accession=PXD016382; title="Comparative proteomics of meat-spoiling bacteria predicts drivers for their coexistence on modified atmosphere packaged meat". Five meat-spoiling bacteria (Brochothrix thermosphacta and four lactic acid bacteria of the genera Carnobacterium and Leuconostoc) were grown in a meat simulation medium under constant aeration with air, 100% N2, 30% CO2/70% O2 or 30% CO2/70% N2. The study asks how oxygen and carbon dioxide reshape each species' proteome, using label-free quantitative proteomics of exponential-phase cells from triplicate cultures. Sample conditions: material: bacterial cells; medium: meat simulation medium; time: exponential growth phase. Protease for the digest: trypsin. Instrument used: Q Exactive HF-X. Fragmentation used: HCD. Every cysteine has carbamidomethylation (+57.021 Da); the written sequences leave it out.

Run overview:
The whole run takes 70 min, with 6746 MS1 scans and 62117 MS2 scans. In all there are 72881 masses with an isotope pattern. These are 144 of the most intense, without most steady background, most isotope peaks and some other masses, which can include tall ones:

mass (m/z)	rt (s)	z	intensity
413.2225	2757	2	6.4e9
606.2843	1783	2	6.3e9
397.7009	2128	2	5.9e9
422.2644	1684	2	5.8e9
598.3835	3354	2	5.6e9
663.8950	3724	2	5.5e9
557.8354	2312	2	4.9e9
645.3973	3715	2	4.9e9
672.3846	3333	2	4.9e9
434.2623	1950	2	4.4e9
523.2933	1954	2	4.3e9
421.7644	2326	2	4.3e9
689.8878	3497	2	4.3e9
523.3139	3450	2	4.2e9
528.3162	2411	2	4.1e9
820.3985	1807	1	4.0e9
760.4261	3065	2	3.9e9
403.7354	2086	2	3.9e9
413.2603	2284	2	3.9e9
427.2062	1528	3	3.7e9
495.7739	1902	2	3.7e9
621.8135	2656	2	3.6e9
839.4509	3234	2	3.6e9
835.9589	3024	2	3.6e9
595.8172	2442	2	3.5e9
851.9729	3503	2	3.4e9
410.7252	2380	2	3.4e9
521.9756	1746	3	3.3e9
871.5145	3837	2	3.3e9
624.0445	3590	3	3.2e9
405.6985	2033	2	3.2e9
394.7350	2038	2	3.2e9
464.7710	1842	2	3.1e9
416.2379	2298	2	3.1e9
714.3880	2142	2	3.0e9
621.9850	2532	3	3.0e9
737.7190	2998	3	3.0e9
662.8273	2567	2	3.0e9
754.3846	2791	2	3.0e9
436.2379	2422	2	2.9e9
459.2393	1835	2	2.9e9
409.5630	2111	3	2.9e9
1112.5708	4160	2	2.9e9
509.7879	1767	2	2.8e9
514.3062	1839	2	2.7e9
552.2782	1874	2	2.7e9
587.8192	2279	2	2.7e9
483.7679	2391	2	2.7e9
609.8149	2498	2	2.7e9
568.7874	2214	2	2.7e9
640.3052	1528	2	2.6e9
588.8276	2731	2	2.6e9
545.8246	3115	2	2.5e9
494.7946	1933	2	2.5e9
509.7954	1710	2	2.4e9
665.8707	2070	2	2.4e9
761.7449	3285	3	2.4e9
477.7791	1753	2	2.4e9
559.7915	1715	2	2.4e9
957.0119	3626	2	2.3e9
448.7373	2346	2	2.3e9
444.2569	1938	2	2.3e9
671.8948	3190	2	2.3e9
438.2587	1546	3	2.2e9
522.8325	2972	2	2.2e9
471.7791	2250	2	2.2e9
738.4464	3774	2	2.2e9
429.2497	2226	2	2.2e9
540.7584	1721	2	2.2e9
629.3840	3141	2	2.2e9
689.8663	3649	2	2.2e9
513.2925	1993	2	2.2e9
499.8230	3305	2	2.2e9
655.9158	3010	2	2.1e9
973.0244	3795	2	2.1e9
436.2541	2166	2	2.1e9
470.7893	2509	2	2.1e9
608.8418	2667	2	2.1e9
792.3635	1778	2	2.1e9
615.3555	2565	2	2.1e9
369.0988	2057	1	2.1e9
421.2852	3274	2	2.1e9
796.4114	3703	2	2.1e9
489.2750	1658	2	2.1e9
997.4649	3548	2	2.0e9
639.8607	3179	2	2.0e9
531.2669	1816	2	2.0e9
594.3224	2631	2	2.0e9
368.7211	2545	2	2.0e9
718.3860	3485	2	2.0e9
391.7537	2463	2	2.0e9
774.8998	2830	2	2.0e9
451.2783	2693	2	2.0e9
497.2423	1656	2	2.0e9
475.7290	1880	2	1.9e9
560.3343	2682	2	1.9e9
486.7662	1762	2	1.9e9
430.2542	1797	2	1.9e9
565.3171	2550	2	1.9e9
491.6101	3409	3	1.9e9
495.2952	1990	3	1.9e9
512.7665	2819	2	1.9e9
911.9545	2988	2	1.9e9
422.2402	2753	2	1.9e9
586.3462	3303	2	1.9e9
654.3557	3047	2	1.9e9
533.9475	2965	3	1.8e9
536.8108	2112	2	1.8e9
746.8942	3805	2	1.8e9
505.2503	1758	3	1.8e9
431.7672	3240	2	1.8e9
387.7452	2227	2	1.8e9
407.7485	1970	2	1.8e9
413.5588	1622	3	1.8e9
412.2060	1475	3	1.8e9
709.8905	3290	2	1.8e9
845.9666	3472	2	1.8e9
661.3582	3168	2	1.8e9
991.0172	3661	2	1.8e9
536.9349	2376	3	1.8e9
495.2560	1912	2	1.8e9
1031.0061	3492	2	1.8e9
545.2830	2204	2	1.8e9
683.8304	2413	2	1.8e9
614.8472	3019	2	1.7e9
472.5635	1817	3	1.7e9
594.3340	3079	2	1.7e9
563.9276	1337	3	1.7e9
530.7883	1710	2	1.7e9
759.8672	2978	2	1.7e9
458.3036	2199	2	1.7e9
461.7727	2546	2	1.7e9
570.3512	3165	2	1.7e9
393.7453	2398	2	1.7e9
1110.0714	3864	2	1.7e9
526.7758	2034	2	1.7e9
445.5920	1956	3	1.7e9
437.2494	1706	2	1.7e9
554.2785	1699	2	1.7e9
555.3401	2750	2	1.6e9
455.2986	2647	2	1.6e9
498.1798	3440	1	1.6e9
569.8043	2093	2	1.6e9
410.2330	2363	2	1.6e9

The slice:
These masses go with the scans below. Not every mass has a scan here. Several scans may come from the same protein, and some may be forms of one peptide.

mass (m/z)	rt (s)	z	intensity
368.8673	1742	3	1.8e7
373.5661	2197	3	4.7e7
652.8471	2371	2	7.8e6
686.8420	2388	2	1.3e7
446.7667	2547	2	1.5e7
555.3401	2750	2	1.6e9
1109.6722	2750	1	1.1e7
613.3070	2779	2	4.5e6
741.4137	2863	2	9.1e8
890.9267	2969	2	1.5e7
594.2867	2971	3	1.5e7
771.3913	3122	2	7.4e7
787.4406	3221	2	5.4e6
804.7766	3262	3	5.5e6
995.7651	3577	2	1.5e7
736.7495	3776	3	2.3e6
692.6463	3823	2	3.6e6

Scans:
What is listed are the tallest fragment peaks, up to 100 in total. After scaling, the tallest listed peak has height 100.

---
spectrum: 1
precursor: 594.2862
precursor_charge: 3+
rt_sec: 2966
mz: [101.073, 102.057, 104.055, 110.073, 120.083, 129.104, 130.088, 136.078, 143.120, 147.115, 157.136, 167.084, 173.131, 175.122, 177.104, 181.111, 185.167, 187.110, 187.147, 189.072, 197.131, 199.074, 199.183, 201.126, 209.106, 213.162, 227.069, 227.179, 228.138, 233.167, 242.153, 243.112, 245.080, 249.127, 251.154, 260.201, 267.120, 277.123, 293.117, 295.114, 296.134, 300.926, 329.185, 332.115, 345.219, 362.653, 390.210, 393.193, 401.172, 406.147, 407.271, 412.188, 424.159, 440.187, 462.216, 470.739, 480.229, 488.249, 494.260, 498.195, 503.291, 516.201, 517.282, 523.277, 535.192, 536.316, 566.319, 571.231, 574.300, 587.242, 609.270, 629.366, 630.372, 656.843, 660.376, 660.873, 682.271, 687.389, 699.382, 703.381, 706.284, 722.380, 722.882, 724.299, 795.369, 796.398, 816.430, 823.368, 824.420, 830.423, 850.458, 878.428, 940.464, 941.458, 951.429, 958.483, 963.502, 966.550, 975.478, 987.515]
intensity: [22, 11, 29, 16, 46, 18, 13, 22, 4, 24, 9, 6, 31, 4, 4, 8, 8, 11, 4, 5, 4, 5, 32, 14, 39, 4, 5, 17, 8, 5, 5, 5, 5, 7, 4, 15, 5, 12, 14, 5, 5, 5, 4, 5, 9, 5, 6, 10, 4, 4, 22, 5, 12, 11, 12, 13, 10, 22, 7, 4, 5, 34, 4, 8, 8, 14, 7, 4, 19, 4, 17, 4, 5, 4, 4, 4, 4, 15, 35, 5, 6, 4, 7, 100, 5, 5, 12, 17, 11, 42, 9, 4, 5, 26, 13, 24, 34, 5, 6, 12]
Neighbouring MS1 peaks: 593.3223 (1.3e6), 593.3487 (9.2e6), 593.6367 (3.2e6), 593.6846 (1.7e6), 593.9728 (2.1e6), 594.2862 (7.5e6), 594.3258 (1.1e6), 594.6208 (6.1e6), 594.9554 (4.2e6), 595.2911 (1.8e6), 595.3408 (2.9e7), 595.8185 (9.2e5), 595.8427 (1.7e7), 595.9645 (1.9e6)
Labelled peaks: {"147.115": "y1 +K", "260.201": "y2 +L", "407.271": "y3 +F", "536.316": "y4 +E", "699.382": "y5 +Y", "830.423": "y6 +M", "958.483": "y7 +Q", "209.106": "b2 +HA", "393.193": "b4 +PS", "480.229": "b5 +S", "609.270": "b6 +E", "724.299": "b7 +D", "362.653": "b7 2+", "823.368": "b8 +V", "412.188": "b8 2+", "951.429": "b9 +Q", "129.104": "y1-H2O", "130.088": "y1-NH3", "940.464": "y7-H2O", "941.458": "y7-NH3", "470.739": "y7-H2O 2+", "462.216": "b5-H2O", "296.134": "b6-H2O 2+", "706.284": "b7-H2O", "181.111": "a2", "795.369": "a8", "227.069": "internal-ED-H2O", "228.138": "internal-VQ", "245.080": "internal-ED", "249.127": "internal-EF-CO", "267.120": "internal-MY-CO", "277.123": "internal-EF", "293.117": "internal-YE", "295.114": "internal-MY", "332.115": "internal-SED", "390.210": "internal-EFL", "401.172": "internal-PSSE", "406.147": "internal-MYE-H2O", "424.159": "internal-MYE", "440.187": "internal-YEF", "516.201": "internal-PSSED", "571.231": "internal-MYEF", "101.073": "Q immonium", "102.057": "E immonium", "104.055": "M immonium", "110.073": "H immonium", "120.083": "F immonium", "136.078": "Y immonium"}
Peptide call: HAPSSEDVQMYEFLK
Confidence: 0.99
From: Probable GTP-binding protein EngB (yihA, A0A2R7ZZL0)

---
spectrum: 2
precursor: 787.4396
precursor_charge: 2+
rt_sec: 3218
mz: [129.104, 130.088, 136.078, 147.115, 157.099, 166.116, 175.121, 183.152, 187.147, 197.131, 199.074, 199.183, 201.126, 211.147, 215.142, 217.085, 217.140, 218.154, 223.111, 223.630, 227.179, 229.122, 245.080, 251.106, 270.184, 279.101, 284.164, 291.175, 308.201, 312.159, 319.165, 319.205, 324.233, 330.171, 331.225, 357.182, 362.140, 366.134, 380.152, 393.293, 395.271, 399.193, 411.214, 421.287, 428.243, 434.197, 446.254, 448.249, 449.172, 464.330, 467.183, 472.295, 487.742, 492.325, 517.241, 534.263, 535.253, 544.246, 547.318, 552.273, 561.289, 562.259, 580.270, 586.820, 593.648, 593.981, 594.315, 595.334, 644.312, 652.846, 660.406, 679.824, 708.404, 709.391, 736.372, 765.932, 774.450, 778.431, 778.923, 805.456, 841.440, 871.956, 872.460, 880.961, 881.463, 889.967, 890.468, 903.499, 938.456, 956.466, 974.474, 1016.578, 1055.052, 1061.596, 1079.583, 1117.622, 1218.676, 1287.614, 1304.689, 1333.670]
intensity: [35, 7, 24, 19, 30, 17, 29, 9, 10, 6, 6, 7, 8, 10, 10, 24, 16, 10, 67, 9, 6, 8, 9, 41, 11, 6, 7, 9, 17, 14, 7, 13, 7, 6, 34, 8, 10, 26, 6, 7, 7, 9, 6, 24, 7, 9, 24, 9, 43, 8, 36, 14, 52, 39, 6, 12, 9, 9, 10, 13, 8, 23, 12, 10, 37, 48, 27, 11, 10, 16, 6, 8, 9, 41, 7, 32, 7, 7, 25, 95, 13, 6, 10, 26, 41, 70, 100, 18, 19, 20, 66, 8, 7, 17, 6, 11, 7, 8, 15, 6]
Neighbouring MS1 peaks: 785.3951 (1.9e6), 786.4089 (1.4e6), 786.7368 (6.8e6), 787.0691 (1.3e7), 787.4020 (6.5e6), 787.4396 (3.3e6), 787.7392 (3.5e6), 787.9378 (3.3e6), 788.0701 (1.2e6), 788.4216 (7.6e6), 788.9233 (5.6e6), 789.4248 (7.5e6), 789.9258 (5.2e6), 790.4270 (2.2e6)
Labelled peaks: {"147.115": "y1 +K", "218.154": "y2 +A", "319.205": "y3 +T", "448.249": "y4 +E", "547.318": "y5 +V", "660.406": "y6 +I", "1061.596": "y10", "595.334": "y11 2+ +Q", "1304.689": "y12 +D", "652.846": "y12 2+", "709.391": "y13 2+ +L", "157.099": "b1 +[Carbamyl]-I", "270.184": "b2 +L", "130.088": "y1-NH3", "201.126": "y2-NH3", "586.820": "y11-NH3 2+", "129.104": "a1", "778.431": "parent-H2O 2+", "778.923": "parent-NH3 2+"}
Peptide call: [Carbamyl]-ILDQSADKIVETAK
Confidence: 0.75
Not ruled out: none of these (confidence 0.25)
From: Small ribosomal subunit protein uS10 (rpsJ, A0A4R9CKX2), if the peptide is right

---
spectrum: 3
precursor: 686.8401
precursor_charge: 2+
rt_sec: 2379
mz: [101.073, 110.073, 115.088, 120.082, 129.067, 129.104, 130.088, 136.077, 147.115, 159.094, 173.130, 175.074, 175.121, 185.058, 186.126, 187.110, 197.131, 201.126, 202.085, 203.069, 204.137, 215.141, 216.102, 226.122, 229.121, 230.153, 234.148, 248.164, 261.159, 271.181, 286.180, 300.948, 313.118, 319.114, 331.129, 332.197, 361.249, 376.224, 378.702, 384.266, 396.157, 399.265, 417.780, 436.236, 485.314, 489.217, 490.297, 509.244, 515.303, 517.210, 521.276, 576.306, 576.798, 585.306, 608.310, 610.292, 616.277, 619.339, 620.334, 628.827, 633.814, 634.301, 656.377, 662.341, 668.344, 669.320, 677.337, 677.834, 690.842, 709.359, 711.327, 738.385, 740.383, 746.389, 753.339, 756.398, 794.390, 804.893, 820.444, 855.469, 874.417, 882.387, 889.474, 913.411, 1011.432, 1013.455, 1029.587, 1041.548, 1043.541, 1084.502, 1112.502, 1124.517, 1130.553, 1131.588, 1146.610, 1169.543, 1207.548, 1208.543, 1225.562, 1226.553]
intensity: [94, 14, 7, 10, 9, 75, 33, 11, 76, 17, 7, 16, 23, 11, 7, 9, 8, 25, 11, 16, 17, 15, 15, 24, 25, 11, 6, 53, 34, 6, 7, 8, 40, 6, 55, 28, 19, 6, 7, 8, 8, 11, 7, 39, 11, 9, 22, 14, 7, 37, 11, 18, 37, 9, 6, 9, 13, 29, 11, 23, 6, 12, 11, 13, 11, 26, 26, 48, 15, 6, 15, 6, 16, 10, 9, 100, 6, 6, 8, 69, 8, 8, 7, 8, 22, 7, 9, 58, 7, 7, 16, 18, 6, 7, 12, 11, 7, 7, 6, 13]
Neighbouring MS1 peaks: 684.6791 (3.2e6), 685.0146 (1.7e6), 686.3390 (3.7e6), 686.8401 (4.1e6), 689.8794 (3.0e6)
Labelled peaks: {"147.115": "y1 +K", "248.164": "y2 +T", "361.249": "y3 +L", "490.297": "y4 +E", "619.339": "y5 +E", "756.398": "y6 +H", "378.702": "y6 2+", "855.469": "y7 +V", "1041.548": "y8 +W", "521.276": "y8 2+", "585.306": "y9 2+ +Q", "628.827": "y10 2+ +S", "203.069": "b2 +DS", "331.129": "b3 +Q", "517.210": "b4 +W", "616.277": "b5 +V", "753.339": "b6 +H", "882.387": "b7 +E", "1011.432": "b8 +E", "1124.517": "b9 +L", "1225.562": "b10 +T", "129.104": "y1-H2O", "130.088": "y1-NH3", "230.153": "y2-H2O", "738.385": "y6-H2O", "576.306": "y9-H2O 2+", "576.798": "y9-NH3 2+", "185.058": "b2-H2O", "313.118": "b3-H2O", "1207.548": "b10-H2O", "1208.543": "b10-NH3", "175.074": "a2", "489.217": "a4", "677.337": "parent-H2O 2+", "677.834": "parent-NH3 2+", "197.131": "internal-LT-H2O", "215.141": "internal-LT", "216.102": "internal-SQ", "396.157": "internal-HEE", "509.244": "internal-HEEL", "101.073": "Q immonium", "110.073": "H immonium", "159.094": "W immonium"}
Peptide call: DSQWVHEELTK isolated at M+1
Confidence: 0.99
From: DUF421 domain-containing protein (CKN69_06230, A0A2R8A2P5)

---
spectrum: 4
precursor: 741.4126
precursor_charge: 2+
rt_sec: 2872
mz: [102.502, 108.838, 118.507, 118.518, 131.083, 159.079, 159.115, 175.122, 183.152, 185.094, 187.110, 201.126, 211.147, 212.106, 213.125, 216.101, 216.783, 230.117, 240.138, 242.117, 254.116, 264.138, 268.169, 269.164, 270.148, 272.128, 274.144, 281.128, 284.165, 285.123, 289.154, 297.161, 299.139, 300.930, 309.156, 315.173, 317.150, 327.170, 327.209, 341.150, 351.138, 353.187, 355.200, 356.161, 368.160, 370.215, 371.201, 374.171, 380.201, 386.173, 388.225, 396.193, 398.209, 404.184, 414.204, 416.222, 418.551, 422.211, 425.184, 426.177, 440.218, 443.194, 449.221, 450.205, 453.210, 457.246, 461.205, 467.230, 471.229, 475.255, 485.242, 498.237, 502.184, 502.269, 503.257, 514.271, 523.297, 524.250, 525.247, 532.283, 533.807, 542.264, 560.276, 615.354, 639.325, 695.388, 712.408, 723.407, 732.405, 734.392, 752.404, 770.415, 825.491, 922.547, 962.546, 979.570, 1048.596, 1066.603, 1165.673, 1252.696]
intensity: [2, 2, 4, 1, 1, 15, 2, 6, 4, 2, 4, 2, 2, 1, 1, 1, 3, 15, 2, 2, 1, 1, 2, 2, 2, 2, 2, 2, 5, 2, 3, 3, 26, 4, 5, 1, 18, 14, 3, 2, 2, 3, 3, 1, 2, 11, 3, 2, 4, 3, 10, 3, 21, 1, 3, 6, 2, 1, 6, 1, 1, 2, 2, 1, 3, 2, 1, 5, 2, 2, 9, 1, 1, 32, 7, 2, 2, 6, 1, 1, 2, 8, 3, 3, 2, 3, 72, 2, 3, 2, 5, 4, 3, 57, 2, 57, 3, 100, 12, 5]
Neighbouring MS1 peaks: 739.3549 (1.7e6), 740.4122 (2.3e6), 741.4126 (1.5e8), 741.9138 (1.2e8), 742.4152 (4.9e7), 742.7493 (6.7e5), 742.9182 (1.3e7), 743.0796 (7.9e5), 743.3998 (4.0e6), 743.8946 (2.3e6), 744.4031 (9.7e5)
Labelled peaks: {"175.122": "y1 +R", "502.269": "y4 +PTE", "615.354": "y5 +L", "712.408": "y6 +P", "825.491": "y7 +I", "922.547": "y8 +P", "979.570": "y9 +G", "1066.603": "y10 +S", "533.807": "y10 2+", "1165.673": "y11 +V", "1252.696": "y12 +S", "159.079": "b2 +TG", "230.117": "b3 +A", "317.150": "b4 +S", "416.222": "b5 +V", "503.257": "b6 +S", "560.276": "b7 +G", "770.415": "b9 +PI", "695.388": "y6-NH3", "1048.596": "y10-H2O", "212.106": "b3-H2O", "299.139": "b4-H2O", "398.209": "b5-H2O", "485.242": "b6-H2O", "542.264": "b7-H2O", "752.404": "b9-H2O", "962.546": "b11-H2O", "131.083": "a2", "289.154": "a4", "388.225": "a5", "475.255": "a6", "532.283": "a7", "732.405": "parent-H2O 2+", "159.115": "internal-SV-CO", "183.152": "internal-PI-CO", "187.110": "internal-SV", "211.147": "internal-PI", "216.101": "internal-GAS", "242.117": "internal-SGP", "268.169": "internal-GPI", "274.144": "internal-SVS", "315.173": "internal-GASV", "355.200": "internal-SGPI"}
Peptide call: TGASVSGPIPLPTER
Confidence: 0.99
From: Small ribosomal subunit protein uS10 (rpsJ, A0A4R9CKX2)

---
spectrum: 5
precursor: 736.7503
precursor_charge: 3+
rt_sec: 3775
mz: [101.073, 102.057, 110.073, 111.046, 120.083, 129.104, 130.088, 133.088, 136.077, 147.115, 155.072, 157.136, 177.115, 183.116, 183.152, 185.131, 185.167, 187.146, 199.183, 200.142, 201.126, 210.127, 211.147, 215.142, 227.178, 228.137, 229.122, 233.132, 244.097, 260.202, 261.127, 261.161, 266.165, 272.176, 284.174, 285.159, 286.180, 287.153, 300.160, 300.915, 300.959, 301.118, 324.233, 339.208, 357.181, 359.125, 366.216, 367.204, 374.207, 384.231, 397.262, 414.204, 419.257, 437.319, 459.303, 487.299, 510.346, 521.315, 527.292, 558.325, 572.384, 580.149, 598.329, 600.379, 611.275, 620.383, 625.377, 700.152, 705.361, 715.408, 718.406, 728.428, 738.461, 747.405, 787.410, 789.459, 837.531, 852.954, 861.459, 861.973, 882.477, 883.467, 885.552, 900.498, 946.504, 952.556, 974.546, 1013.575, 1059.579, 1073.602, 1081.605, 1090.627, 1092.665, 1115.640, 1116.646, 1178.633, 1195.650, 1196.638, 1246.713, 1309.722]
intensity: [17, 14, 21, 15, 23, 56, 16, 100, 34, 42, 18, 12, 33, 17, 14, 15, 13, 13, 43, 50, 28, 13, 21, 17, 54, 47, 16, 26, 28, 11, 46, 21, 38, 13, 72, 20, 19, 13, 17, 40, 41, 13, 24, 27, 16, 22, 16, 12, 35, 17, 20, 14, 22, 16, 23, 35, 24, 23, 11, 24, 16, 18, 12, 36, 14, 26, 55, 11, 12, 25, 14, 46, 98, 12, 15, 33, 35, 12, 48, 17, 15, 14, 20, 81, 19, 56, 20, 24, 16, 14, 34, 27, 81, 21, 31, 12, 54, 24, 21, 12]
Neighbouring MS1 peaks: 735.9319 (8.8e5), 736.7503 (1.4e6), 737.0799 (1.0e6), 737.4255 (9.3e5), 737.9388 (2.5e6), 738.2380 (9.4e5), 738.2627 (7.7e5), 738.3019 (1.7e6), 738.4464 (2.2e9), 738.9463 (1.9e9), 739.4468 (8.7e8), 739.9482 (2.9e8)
Labelled peaks: {"147.115": "y1 +K", "284.174": "y2 +H", "397.262": "y3 +I", "510.346": "y4 +L", "625.377": "y5 +D", "738.461": "y6 +L", "837.531": "y7 +V", "952.556": "y8 +D", "1081.605": "y9 +E", "1195.650": "y10 +N", "598.329": "y10 2+", "747.405": "y13 2+ +GQI", "861.459": "y15 2+ +ID", "974.546": "y17 2+ +LI", "261.127": "b2 +YP", "374.207": "b3 +L", "487.299": "b4 +I", "600.379": "b5 +I", "715.408": "b6 +D", "900.498": "b8 +GQ", "1013.575": "b9 +I", "129.104": "y1-H2O", "130.088": "y1-NH3", "266.165": "y2-H2O", "1178.633": "y10-NH3", "852.954": "y15-NH3 2+", "882.477": "b8-H2O", "883.467": "b8-NH3", "233.132": "a2", "459.303": "a4", "572.384": "a5", "301.118": "internal-DGQ", "324.233": "internal-PLI", "357.181": "internal-INE", "359.125": "internal-NED", "414.204": "internal-IDGQ", "437.319": "internal-PLII", "101.073": "Q immonium", "102.057": "E immonium", "110.073": "H immonium", "136.077": "Y immonium"}
Peptide call: YPLIIDGQINEDVLDLIHK
Confidence: 0.85
Not ruled out: none of these (confidence 0.15)
From: DUF421 domain-containing protein (CKN69_06230, A0A2R8A2P5)
Likely interfering peptide: QVGVEDLIVFINK [z=2] - b2 228.137, y2 261.161, b3 285.159, b4 384.231, y4 521.315, y5 620.383, y9 1090.627, y11 1246.713

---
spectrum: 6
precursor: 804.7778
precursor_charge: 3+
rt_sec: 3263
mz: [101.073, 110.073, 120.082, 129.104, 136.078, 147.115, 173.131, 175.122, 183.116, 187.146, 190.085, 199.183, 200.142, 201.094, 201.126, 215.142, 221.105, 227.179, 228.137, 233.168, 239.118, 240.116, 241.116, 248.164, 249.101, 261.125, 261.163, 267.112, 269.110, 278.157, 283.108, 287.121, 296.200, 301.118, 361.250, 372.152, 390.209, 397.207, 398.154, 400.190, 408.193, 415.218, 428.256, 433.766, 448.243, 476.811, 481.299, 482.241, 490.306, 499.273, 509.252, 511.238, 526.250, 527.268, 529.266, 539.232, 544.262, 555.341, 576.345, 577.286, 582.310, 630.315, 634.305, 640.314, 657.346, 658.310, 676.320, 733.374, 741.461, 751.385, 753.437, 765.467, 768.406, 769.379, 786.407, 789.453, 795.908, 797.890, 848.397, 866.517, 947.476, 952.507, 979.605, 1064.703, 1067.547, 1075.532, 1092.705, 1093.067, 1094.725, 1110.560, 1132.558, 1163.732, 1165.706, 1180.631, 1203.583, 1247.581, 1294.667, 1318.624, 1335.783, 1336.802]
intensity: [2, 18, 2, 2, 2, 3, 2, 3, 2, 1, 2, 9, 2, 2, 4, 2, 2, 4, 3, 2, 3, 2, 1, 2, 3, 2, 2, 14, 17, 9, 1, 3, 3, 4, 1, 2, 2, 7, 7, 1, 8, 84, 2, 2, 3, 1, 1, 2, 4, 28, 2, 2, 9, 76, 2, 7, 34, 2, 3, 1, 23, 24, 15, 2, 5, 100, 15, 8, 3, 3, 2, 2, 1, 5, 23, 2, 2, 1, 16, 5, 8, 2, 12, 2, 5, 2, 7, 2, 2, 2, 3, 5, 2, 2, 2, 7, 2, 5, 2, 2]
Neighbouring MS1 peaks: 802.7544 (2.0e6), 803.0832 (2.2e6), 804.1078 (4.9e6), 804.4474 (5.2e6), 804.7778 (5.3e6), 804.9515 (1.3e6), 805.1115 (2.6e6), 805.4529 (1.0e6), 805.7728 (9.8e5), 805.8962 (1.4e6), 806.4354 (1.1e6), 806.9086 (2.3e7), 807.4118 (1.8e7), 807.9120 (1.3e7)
Labelled peaks: {"175.122": "y1 +R", "448.243": "y3 +CL", "577.286": "y4 +E", "634.305": "y5 +G", "733.374": "y6 +V", "848.397": "y7 +D", "947.476": "y8 +V", "1075.532": "y9 +Q", "1132.558": "y10 +G", "1247.581": "y11 +N[Deamidated]", "1318.624": "y12 +A", "227.179": "b2 +LI", "555.341": "b5 +DGR", "765.467": "b7 +PI", "866.517": "b8 +T", "433.766": "b8 2+", "979.605": "b9 +L", "490.306": "b9 2+", "1092.705": "b10 +I", "1163.732": "b11 +A", "1335.783": "b13 +N[Deamidated]G", "529.266": "y9-H2O 2+", "481.299": "b9-H2O 2+", "199.183": "a2", "1064.703": "a10", "101.073": "Q immonium"}
Peptide call: LIDGRPITLIAN[Deamidated]GQVDVGECLR isolated at M+2
Confidence: 0.90
From: DUF421 domain-containing protein (CKN69_06230, A0A2R8A2P5)

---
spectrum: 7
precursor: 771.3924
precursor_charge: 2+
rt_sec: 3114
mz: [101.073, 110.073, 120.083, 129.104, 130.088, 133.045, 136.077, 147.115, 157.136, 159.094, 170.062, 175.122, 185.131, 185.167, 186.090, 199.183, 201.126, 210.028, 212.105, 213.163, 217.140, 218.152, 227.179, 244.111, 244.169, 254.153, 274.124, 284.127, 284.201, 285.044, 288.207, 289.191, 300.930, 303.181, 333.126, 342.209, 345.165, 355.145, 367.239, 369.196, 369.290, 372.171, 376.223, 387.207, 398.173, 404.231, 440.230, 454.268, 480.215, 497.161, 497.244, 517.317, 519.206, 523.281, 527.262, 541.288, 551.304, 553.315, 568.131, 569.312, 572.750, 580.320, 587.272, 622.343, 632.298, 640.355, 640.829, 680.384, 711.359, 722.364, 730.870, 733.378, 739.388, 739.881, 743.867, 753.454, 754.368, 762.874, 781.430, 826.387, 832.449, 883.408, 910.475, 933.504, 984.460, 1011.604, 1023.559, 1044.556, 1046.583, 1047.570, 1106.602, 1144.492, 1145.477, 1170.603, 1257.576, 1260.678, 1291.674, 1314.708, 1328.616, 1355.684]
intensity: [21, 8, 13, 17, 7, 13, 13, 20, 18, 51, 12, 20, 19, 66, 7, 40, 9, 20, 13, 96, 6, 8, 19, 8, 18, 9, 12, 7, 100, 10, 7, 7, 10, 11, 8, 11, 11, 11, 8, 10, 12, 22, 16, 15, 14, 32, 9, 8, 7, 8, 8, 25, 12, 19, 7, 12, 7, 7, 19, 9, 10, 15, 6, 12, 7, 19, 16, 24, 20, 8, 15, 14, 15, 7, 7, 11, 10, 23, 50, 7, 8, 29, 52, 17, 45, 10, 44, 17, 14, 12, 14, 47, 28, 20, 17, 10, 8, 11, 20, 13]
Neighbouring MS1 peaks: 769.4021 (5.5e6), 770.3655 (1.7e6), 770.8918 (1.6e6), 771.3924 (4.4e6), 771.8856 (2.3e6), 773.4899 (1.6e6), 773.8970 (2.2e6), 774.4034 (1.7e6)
Labelled peaks: {"175.122": "y1 +R", "303.181": "y2 +Q", "404.231": "y3 +T", "517.317": "y4 +L", "680.384": "y5 +Y", "781.430": "y6 +T", "910.475": "y7 +E", "1023.559": "y8 +L", "1170.603": "y9 +M[Oxidation]", "1355.684": "y11 +GQ", "244.111": "b2 +WG", "372.171": "b3 +Q", "519.206": "b4 +M[Oxidation]", "632.298": "b5 +L", "387.207": "y3-NH3", "1106.602": "y9-CH4SO", "640.829": "y10-H2O 2+", "1291.674": "y11-CH4SO", "355.145": "b3-NH3", "739.388": "parent-CH4SO 2+", "762.874": "parent-NH3 2+", "333.126": "internal-GQM[Oxidation]", "101.073": "Q immonium", "136.077": "Y immonium", "159.094": "W immonium"}
Peptide call: WGQM[Oxidation]LETYLTQR
Confidence: 0.90
From: Probable GTP-binding protein EngB (yihA, A0A2R7ZZL0)
Likely interfering peptide: VLALCTGDMGFSAAK [z=2] - y1 147.115, b2 213.163, y2 218.152, b3 284.201, y3 289.191, y4 376.223, y6 580.320, y7 711.359, y8 826.387, y9 883.408, y10 984.460, y11 1144.492, y12 1257.576, y13 1328.616

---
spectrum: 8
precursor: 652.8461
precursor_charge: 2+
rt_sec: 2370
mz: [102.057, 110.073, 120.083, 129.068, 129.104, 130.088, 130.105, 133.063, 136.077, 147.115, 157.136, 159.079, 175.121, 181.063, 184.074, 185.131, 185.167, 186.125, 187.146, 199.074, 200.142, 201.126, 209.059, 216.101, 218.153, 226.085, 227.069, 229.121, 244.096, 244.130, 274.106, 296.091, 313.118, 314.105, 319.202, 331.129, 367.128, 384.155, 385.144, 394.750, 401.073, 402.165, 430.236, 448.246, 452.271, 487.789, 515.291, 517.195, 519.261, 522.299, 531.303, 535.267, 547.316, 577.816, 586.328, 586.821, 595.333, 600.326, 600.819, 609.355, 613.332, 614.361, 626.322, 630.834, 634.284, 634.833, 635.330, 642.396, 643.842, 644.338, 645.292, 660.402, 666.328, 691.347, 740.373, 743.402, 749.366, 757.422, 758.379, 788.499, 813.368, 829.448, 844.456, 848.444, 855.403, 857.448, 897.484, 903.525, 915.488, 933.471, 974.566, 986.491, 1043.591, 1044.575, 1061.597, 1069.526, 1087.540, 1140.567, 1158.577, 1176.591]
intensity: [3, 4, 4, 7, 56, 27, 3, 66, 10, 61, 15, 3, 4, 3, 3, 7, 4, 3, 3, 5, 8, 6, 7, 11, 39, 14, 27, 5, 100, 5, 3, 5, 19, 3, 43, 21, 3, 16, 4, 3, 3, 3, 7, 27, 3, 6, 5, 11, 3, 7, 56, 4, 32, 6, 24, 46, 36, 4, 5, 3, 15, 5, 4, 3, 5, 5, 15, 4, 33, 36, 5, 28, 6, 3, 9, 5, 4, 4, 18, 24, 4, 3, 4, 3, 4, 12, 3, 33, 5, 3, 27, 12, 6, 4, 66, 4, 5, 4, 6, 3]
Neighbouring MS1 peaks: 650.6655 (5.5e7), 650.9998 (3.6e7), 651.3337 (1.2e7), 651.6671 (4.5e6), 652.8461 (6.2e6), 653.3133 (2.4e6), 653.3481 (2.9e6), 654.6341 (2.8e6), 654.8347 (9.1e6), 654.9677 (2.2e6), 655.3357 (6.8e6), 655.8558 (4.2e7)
Labelled peaks: {"147.115": "y1 +K", "218.153": "y2 +A", "319.202": "y3 +T", "448.246": "y4 +E", "547.316": "y5 +V", "660.402": "y6 +I", "788.499": "y7 +K", "394.750": "y7 2+", "903.525": "y8 +D", "452.271": "y8 2+", "974.566": "y9 +A", "487.789": "y9 2+", "1061.597": "y10 +S", "531.303": "y10 2+", "595.333": "y11 2+ +Q", "244.096": "b2 +DQ", "331.129": "b3 +S", "402.165": "b4 +A", "517.195": "b5 +D", "645.292": "b6 +K", "758.379": "b7 +I", "857.448": "b8 +V", "986.491": "b9 +E", "1087.540": "b10 +T", "1158.577": "b11 +A", "129.104": "y1-H2O", "130.088": "y1-NH3", "200.142": "y2-H2O", "201.126": "y2-NH3", "430.236": "y4-H2O", "642.396": "y6-H2O", "1043.591": "y10-H2O", "1044.575": "y10-NH3", "522.299": "y10-H2O 2+", "586.328": "y11-H2O 2+", "586.821": "y11-NH3 2+", "226.085": "b2-H2O", "227.069": "b2-NH3", "313.118": "b3-H2O", "314.105": "b3-NH3", "384.155": "b4-H2O", "385.144": "b4-NH3", "740.373": "b7-H2O", "1069.526": "b10-H2O", "535.267": "b10-H2O 2+", "1140.567": "b11-H2O", "216.101": "a2", "829.448": "a8", "643.842": "parent-H2O 2+", "644.338": "parent-NH3 2+", "159.079": "internal-SA", "229.121": "internal-VE", "244.130": "internal-DK", "274.106": "internal-SAD", "102.057": "E immonium"}
Peptide call: DQSADKIVETAK
Confidence: 0.99
From: Small ribosomal subunit protein uS10 (rpsJ, A0A4R9CKX2)

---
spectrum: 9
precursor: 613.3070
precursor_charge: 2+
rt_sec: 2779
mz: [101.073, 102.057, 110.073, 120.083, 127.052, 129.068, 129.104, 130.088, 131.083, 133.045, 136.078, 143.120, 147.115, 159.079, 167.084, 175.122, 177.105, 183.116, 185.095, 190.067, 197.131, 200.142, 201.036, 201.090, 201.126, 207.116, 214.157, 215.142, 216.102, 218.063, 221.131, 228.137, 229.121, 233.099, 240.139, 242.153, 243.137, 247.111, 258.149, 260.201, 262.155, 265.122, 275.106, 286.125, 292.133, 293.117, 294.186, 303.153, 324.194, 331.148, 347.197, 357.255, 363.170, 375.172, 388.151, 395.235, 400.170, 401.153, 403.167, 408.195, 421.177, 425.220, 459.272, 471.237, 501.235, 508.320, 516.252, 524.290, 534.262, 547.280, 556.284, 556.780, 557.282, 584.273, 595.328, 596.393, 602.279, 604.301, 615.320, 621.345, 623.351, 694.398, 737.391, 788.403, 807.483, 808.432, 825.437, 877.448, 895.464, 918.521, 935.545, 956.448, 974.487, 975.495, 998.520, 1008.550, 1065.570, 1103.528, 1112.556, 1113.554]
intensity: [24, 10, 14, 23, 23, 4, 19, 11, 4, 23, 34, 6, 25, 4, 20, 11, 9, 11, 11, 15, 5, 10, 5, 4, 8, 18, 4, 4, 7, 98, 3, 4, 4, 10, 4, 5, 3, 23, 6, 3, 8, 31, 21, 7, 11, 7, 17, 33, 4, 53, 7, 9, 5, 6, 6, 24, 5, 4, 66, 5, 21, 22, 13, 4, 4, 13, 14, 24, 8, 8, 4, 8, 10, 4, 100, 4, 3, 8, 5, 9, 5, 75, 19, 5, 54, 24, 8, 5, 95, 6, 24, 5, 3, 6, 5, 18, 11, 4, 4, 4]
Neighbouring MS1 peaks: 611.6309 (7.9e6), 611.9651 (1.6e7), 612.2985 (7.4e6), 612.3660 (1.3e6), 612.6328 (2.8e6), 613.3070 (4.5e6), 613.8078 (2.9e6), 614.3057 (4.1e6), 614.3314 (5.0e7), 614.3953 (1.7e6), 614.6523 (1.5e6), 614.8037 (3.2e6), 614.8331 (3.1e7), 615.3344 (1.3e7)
Labelled peaks: {"147.115": "y1 +K", "294.186": "y2 +F", "395.235": "y3 +T", "508.320": "y4 +L", "623.351": "y5 +D", "737.391": "y6 +N", "808.432": "y7 +A", "895.464": "y8 +S", "1008.550": "y9 +I", "1065.570": "y10 +G", "218.063": "b2 +CG", "331.148": "b3 +I", "129.104": "y1-H2O", "130.088": "y1-NH3", "877.448": "y8-H2O", "524.290": "y10-H2O 2+", "400.170": "b4-H2O", "133.045": "a1", "190.067": "a2", "303.153": "a3", "604.301": "parent-H2O 2+", "240.139": "internal-GIS-H2O", "258.149": "internal-GIS", "388.151": "internal-SAND", "120.083": "F immonium"}
Peptide call: CGISANDLTFK
Confidence: 0.99
From: DUF421 domain-containing protein (CKN69_06230, A0A2R8A2P5)

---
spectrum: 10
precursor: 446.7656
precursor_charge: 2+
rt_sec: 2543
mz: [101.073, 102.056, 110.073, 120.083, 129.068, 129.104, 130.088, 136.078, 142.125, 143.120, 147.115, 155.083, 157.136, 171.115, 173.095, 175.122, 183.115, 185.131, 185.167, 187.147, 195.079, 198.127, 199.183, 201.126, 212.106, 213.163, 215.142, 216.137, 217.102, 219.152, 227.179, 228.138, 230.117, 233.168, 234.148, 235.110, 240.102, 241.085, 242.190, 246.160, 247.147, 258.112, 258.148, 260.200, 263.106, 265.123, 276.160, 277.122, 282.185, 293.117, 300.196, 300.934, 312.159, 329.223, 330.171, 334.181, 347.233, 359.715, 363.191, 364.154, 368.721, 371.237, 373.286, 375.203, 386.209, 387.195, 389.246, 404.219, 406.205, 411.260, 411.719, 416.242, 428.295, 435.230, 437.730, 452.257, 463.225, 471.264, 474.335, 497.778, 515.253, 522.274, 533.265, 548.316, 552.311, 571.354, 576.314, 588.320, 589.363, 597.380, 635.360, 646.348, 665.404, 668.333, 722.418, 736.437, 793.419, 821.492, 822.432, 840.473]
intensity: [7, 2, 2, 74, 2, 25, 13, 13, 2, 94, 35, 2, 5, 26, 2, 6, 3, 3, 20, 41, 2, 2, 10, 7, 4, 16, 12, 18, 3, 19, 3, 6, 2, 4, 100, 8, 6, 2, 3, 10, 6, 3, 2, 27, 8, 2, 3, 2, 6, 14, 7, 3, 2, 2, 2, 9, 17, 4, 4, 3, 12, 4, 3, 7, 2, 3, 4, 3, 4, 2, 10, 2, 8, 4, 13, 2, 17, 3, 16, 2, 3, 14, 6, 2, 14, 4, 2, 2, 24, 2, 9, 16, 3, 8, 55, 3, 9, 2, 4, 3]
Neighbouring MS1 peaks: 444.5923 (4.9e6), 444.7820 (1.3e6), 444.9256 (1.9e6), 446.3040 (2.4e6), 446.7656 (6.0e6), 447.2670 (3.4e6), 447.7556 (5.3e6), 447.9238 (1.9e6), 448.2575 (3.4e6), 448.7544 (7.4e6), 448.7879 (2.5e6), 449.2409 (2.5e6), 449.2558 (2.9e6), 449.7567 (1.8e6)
Labelled peaks: {"147.115": "y1 +K", "260.200": "y2 +I", "389.246": "y3 +E", "552.311": "y4 +Y", "722.418": "y6 +GI", "821.492": "y7 +V", "171.115": "b2 +AV", "228.138": "b3 +G", "129.104": "y1-H2O", "130.088": "y1-NH3", "242.190": "y2-H2O", "371.237": "y3-H2O", "143.120": "a2", "334.181": "internal-GIY", "406.205": "internal-IYE", "463.225": "internal-GIYE", "102.056": "E immonium", "136.078": "Y immonium"}
Peptide call: AVGIYEIK
Confidence: 0.99
From: DUF421 domain-containing protein (CKN69_06230, A0A2R8A2P5)

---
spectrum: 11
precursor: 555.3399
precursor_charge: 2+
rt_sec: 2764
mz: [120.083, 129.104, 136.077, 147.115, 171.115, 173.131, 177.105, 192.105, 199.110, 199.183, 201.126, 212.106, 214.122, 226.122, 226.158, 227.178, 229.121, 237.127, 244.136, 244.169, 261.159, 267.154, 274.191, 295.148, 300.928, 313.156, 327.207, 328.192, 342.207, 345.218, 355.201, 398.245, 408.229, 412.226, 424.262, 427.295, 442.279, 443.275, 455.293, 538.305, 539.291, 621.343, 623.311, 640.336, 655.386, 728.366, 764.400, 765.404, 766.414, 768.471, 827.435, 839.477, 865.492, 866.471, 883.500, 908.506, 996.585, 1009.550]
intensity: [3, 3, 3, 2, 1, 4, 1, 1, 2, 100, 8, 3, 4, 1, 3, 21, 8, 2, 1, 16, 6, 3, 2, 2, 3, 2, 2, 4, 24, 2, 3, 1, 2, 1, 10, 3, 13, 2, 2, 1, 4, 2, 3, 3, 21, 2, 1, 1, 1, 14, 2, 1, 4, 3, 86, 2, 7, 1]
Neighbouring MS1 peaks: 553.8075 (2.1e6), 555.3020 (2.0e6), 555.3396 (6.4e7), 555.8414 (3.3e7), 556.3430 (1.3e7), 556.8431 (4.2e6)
Labelled peaks: {"147.115": "y1 +K", "244.169": "y2 +P", "345.218": "y3 +T", "655.386": "y6 +VNP", "768.471": "y7 +I", "883.500": "y8 +D", "996.585": "y9 +I", "227.178": "b2 +LI", "342.207": "b3 +D", "455.293": "b4 +I", "129.104": "y1-H2O", "226.158": "y2-H2O", "327.207": "y3-H2O", "424.262": "y4-H2O", "538.305": "y5-H2O", "539.291": "y5-NH3", "865.492": "y8-H2O", "866.471": "y8-NH3", "199.183": "a2", "427.295": "a4", "171.115": "internal-PT-CO", "199.110": "internal-PT", "201.126": "internal-ID-CO", "212.106": "internal-NP", "214.122": "internal-VN", "229.121": "internal-ID", "313.156": "internal-NPT", "328.192": "internal-DIV", "412.226": "internal-VNPT"}
Peptide call: LIDIVNPTPK
Confidence: 0.99
From: Small ribosomal subunit protein uS10 (rpsJ, A0A4R9CKX2)

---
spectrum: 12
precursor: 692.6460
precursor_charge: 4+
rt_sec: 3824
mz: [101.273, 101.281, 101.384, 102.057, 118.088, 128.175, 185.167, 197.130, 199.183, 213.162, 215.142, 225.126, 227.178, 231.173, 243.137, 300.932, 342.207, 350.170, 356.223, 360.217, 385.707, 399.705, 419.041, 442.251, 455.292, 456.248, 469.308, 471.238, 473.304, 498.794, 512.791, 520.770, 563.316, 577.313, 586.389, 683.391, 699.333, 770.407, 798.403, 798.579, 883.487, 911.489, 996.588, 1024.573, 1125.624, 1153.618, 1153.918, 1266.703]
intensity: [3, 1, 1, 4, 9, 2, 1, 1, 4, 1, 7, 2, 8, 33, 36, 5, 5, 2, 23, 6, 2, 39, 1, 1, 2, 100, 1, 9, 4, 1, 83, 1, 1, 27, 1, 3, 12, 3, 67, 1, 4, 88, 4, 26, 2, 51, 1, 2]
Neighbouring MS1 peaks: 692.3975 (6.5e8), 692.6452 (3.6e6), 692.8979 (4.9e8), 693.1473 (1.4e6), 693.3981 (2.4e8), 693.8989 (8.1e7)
Labelled peaks: {"456.248": "y4", "770.407": "b9"}
Peptide call: TGASVSGPIPLPTERTLYTVIRATHK isolated at M+2
Confidence: 0.25
Not ruled out: none of these (confidence 0.75)
From: Small ribosomal subunit protein uS10 (rpsJ, A0A4R9CKX2), if the peptide is right

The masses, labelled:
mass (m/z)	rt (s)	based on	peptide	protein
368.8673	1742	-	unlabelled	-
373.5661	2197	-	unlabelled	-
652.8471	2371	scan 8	DQSADKIVETAK	rpsJ
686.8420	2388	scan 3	DSQWVHEELTK isolated at M+1	DUF421 domain-containing protein (A0A2R8A2P5)
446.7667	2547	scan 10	AVGIYEIK	DUF421 domain-containing protein (A0A2R8A2P5)
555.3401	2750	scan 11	LIDIVNPTPK	rpsJ
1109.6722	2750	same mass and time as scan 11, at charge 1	LIDIVNPTPK	rpsJ
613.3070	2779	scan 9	CGISANDLTFK	DUF421 domain-containing protein (A0A2R8A2P5)
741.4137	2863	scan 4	TGASVSGPIPLPTER	rpsJ
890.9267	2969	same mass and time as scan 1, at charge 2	HAPSSEDVQMYEFLK	yihA
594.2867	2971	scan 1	HAPSSEDVQMYEFLK	yihA
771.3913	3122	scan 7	WGQM[Oxidation]LETYLTQR	yihA
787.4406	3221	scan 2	[Carbamyl]-ILDQSADKIVETAK (uncertain)	rpsJ, if the peptide is right
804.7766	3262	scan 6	LIDGRPITLIAN[Deamidated]GQVDVGECLR isolated at M+2	DUF421 domain-containing protein (A0A2R8A2P5)
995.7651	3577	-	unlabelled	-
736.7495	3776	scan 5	YPLIIDGQINEDVLDLIHK	DUF421 domain-containing protein (A0A2R8A2P5)
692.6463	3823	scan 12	TGASVSGPIPLPTERTLYTVIRATHK isolated at M+2 (only a guess)	rpsJ, if the peptide is right

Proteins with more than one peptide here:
- Scans 1 and 7: 2 peptides of Probable GTP-binding protein EngB (yihA, A0A2R7ZZL0). These scans cover residues 92-103 and 117-131 of its 195 residues.
- Scans 3, 5, 6, 9 and 10: 5 peptides of DUF421 domain-containing protein (CKN69_06230, A0A2R8A2P5). These scans cover residues 89-121, 124-131 and 156-185 of its 209 residues.
- Scans 4, 8 and 11: 3 peptides of Small ribosomal subunit protein uS10 (rpsJ, A0A4R9CKX2). These scans cover residues 33-44, 46-60 and 87-96 of its 116 residues. Scans 2 and 12 may belong here too.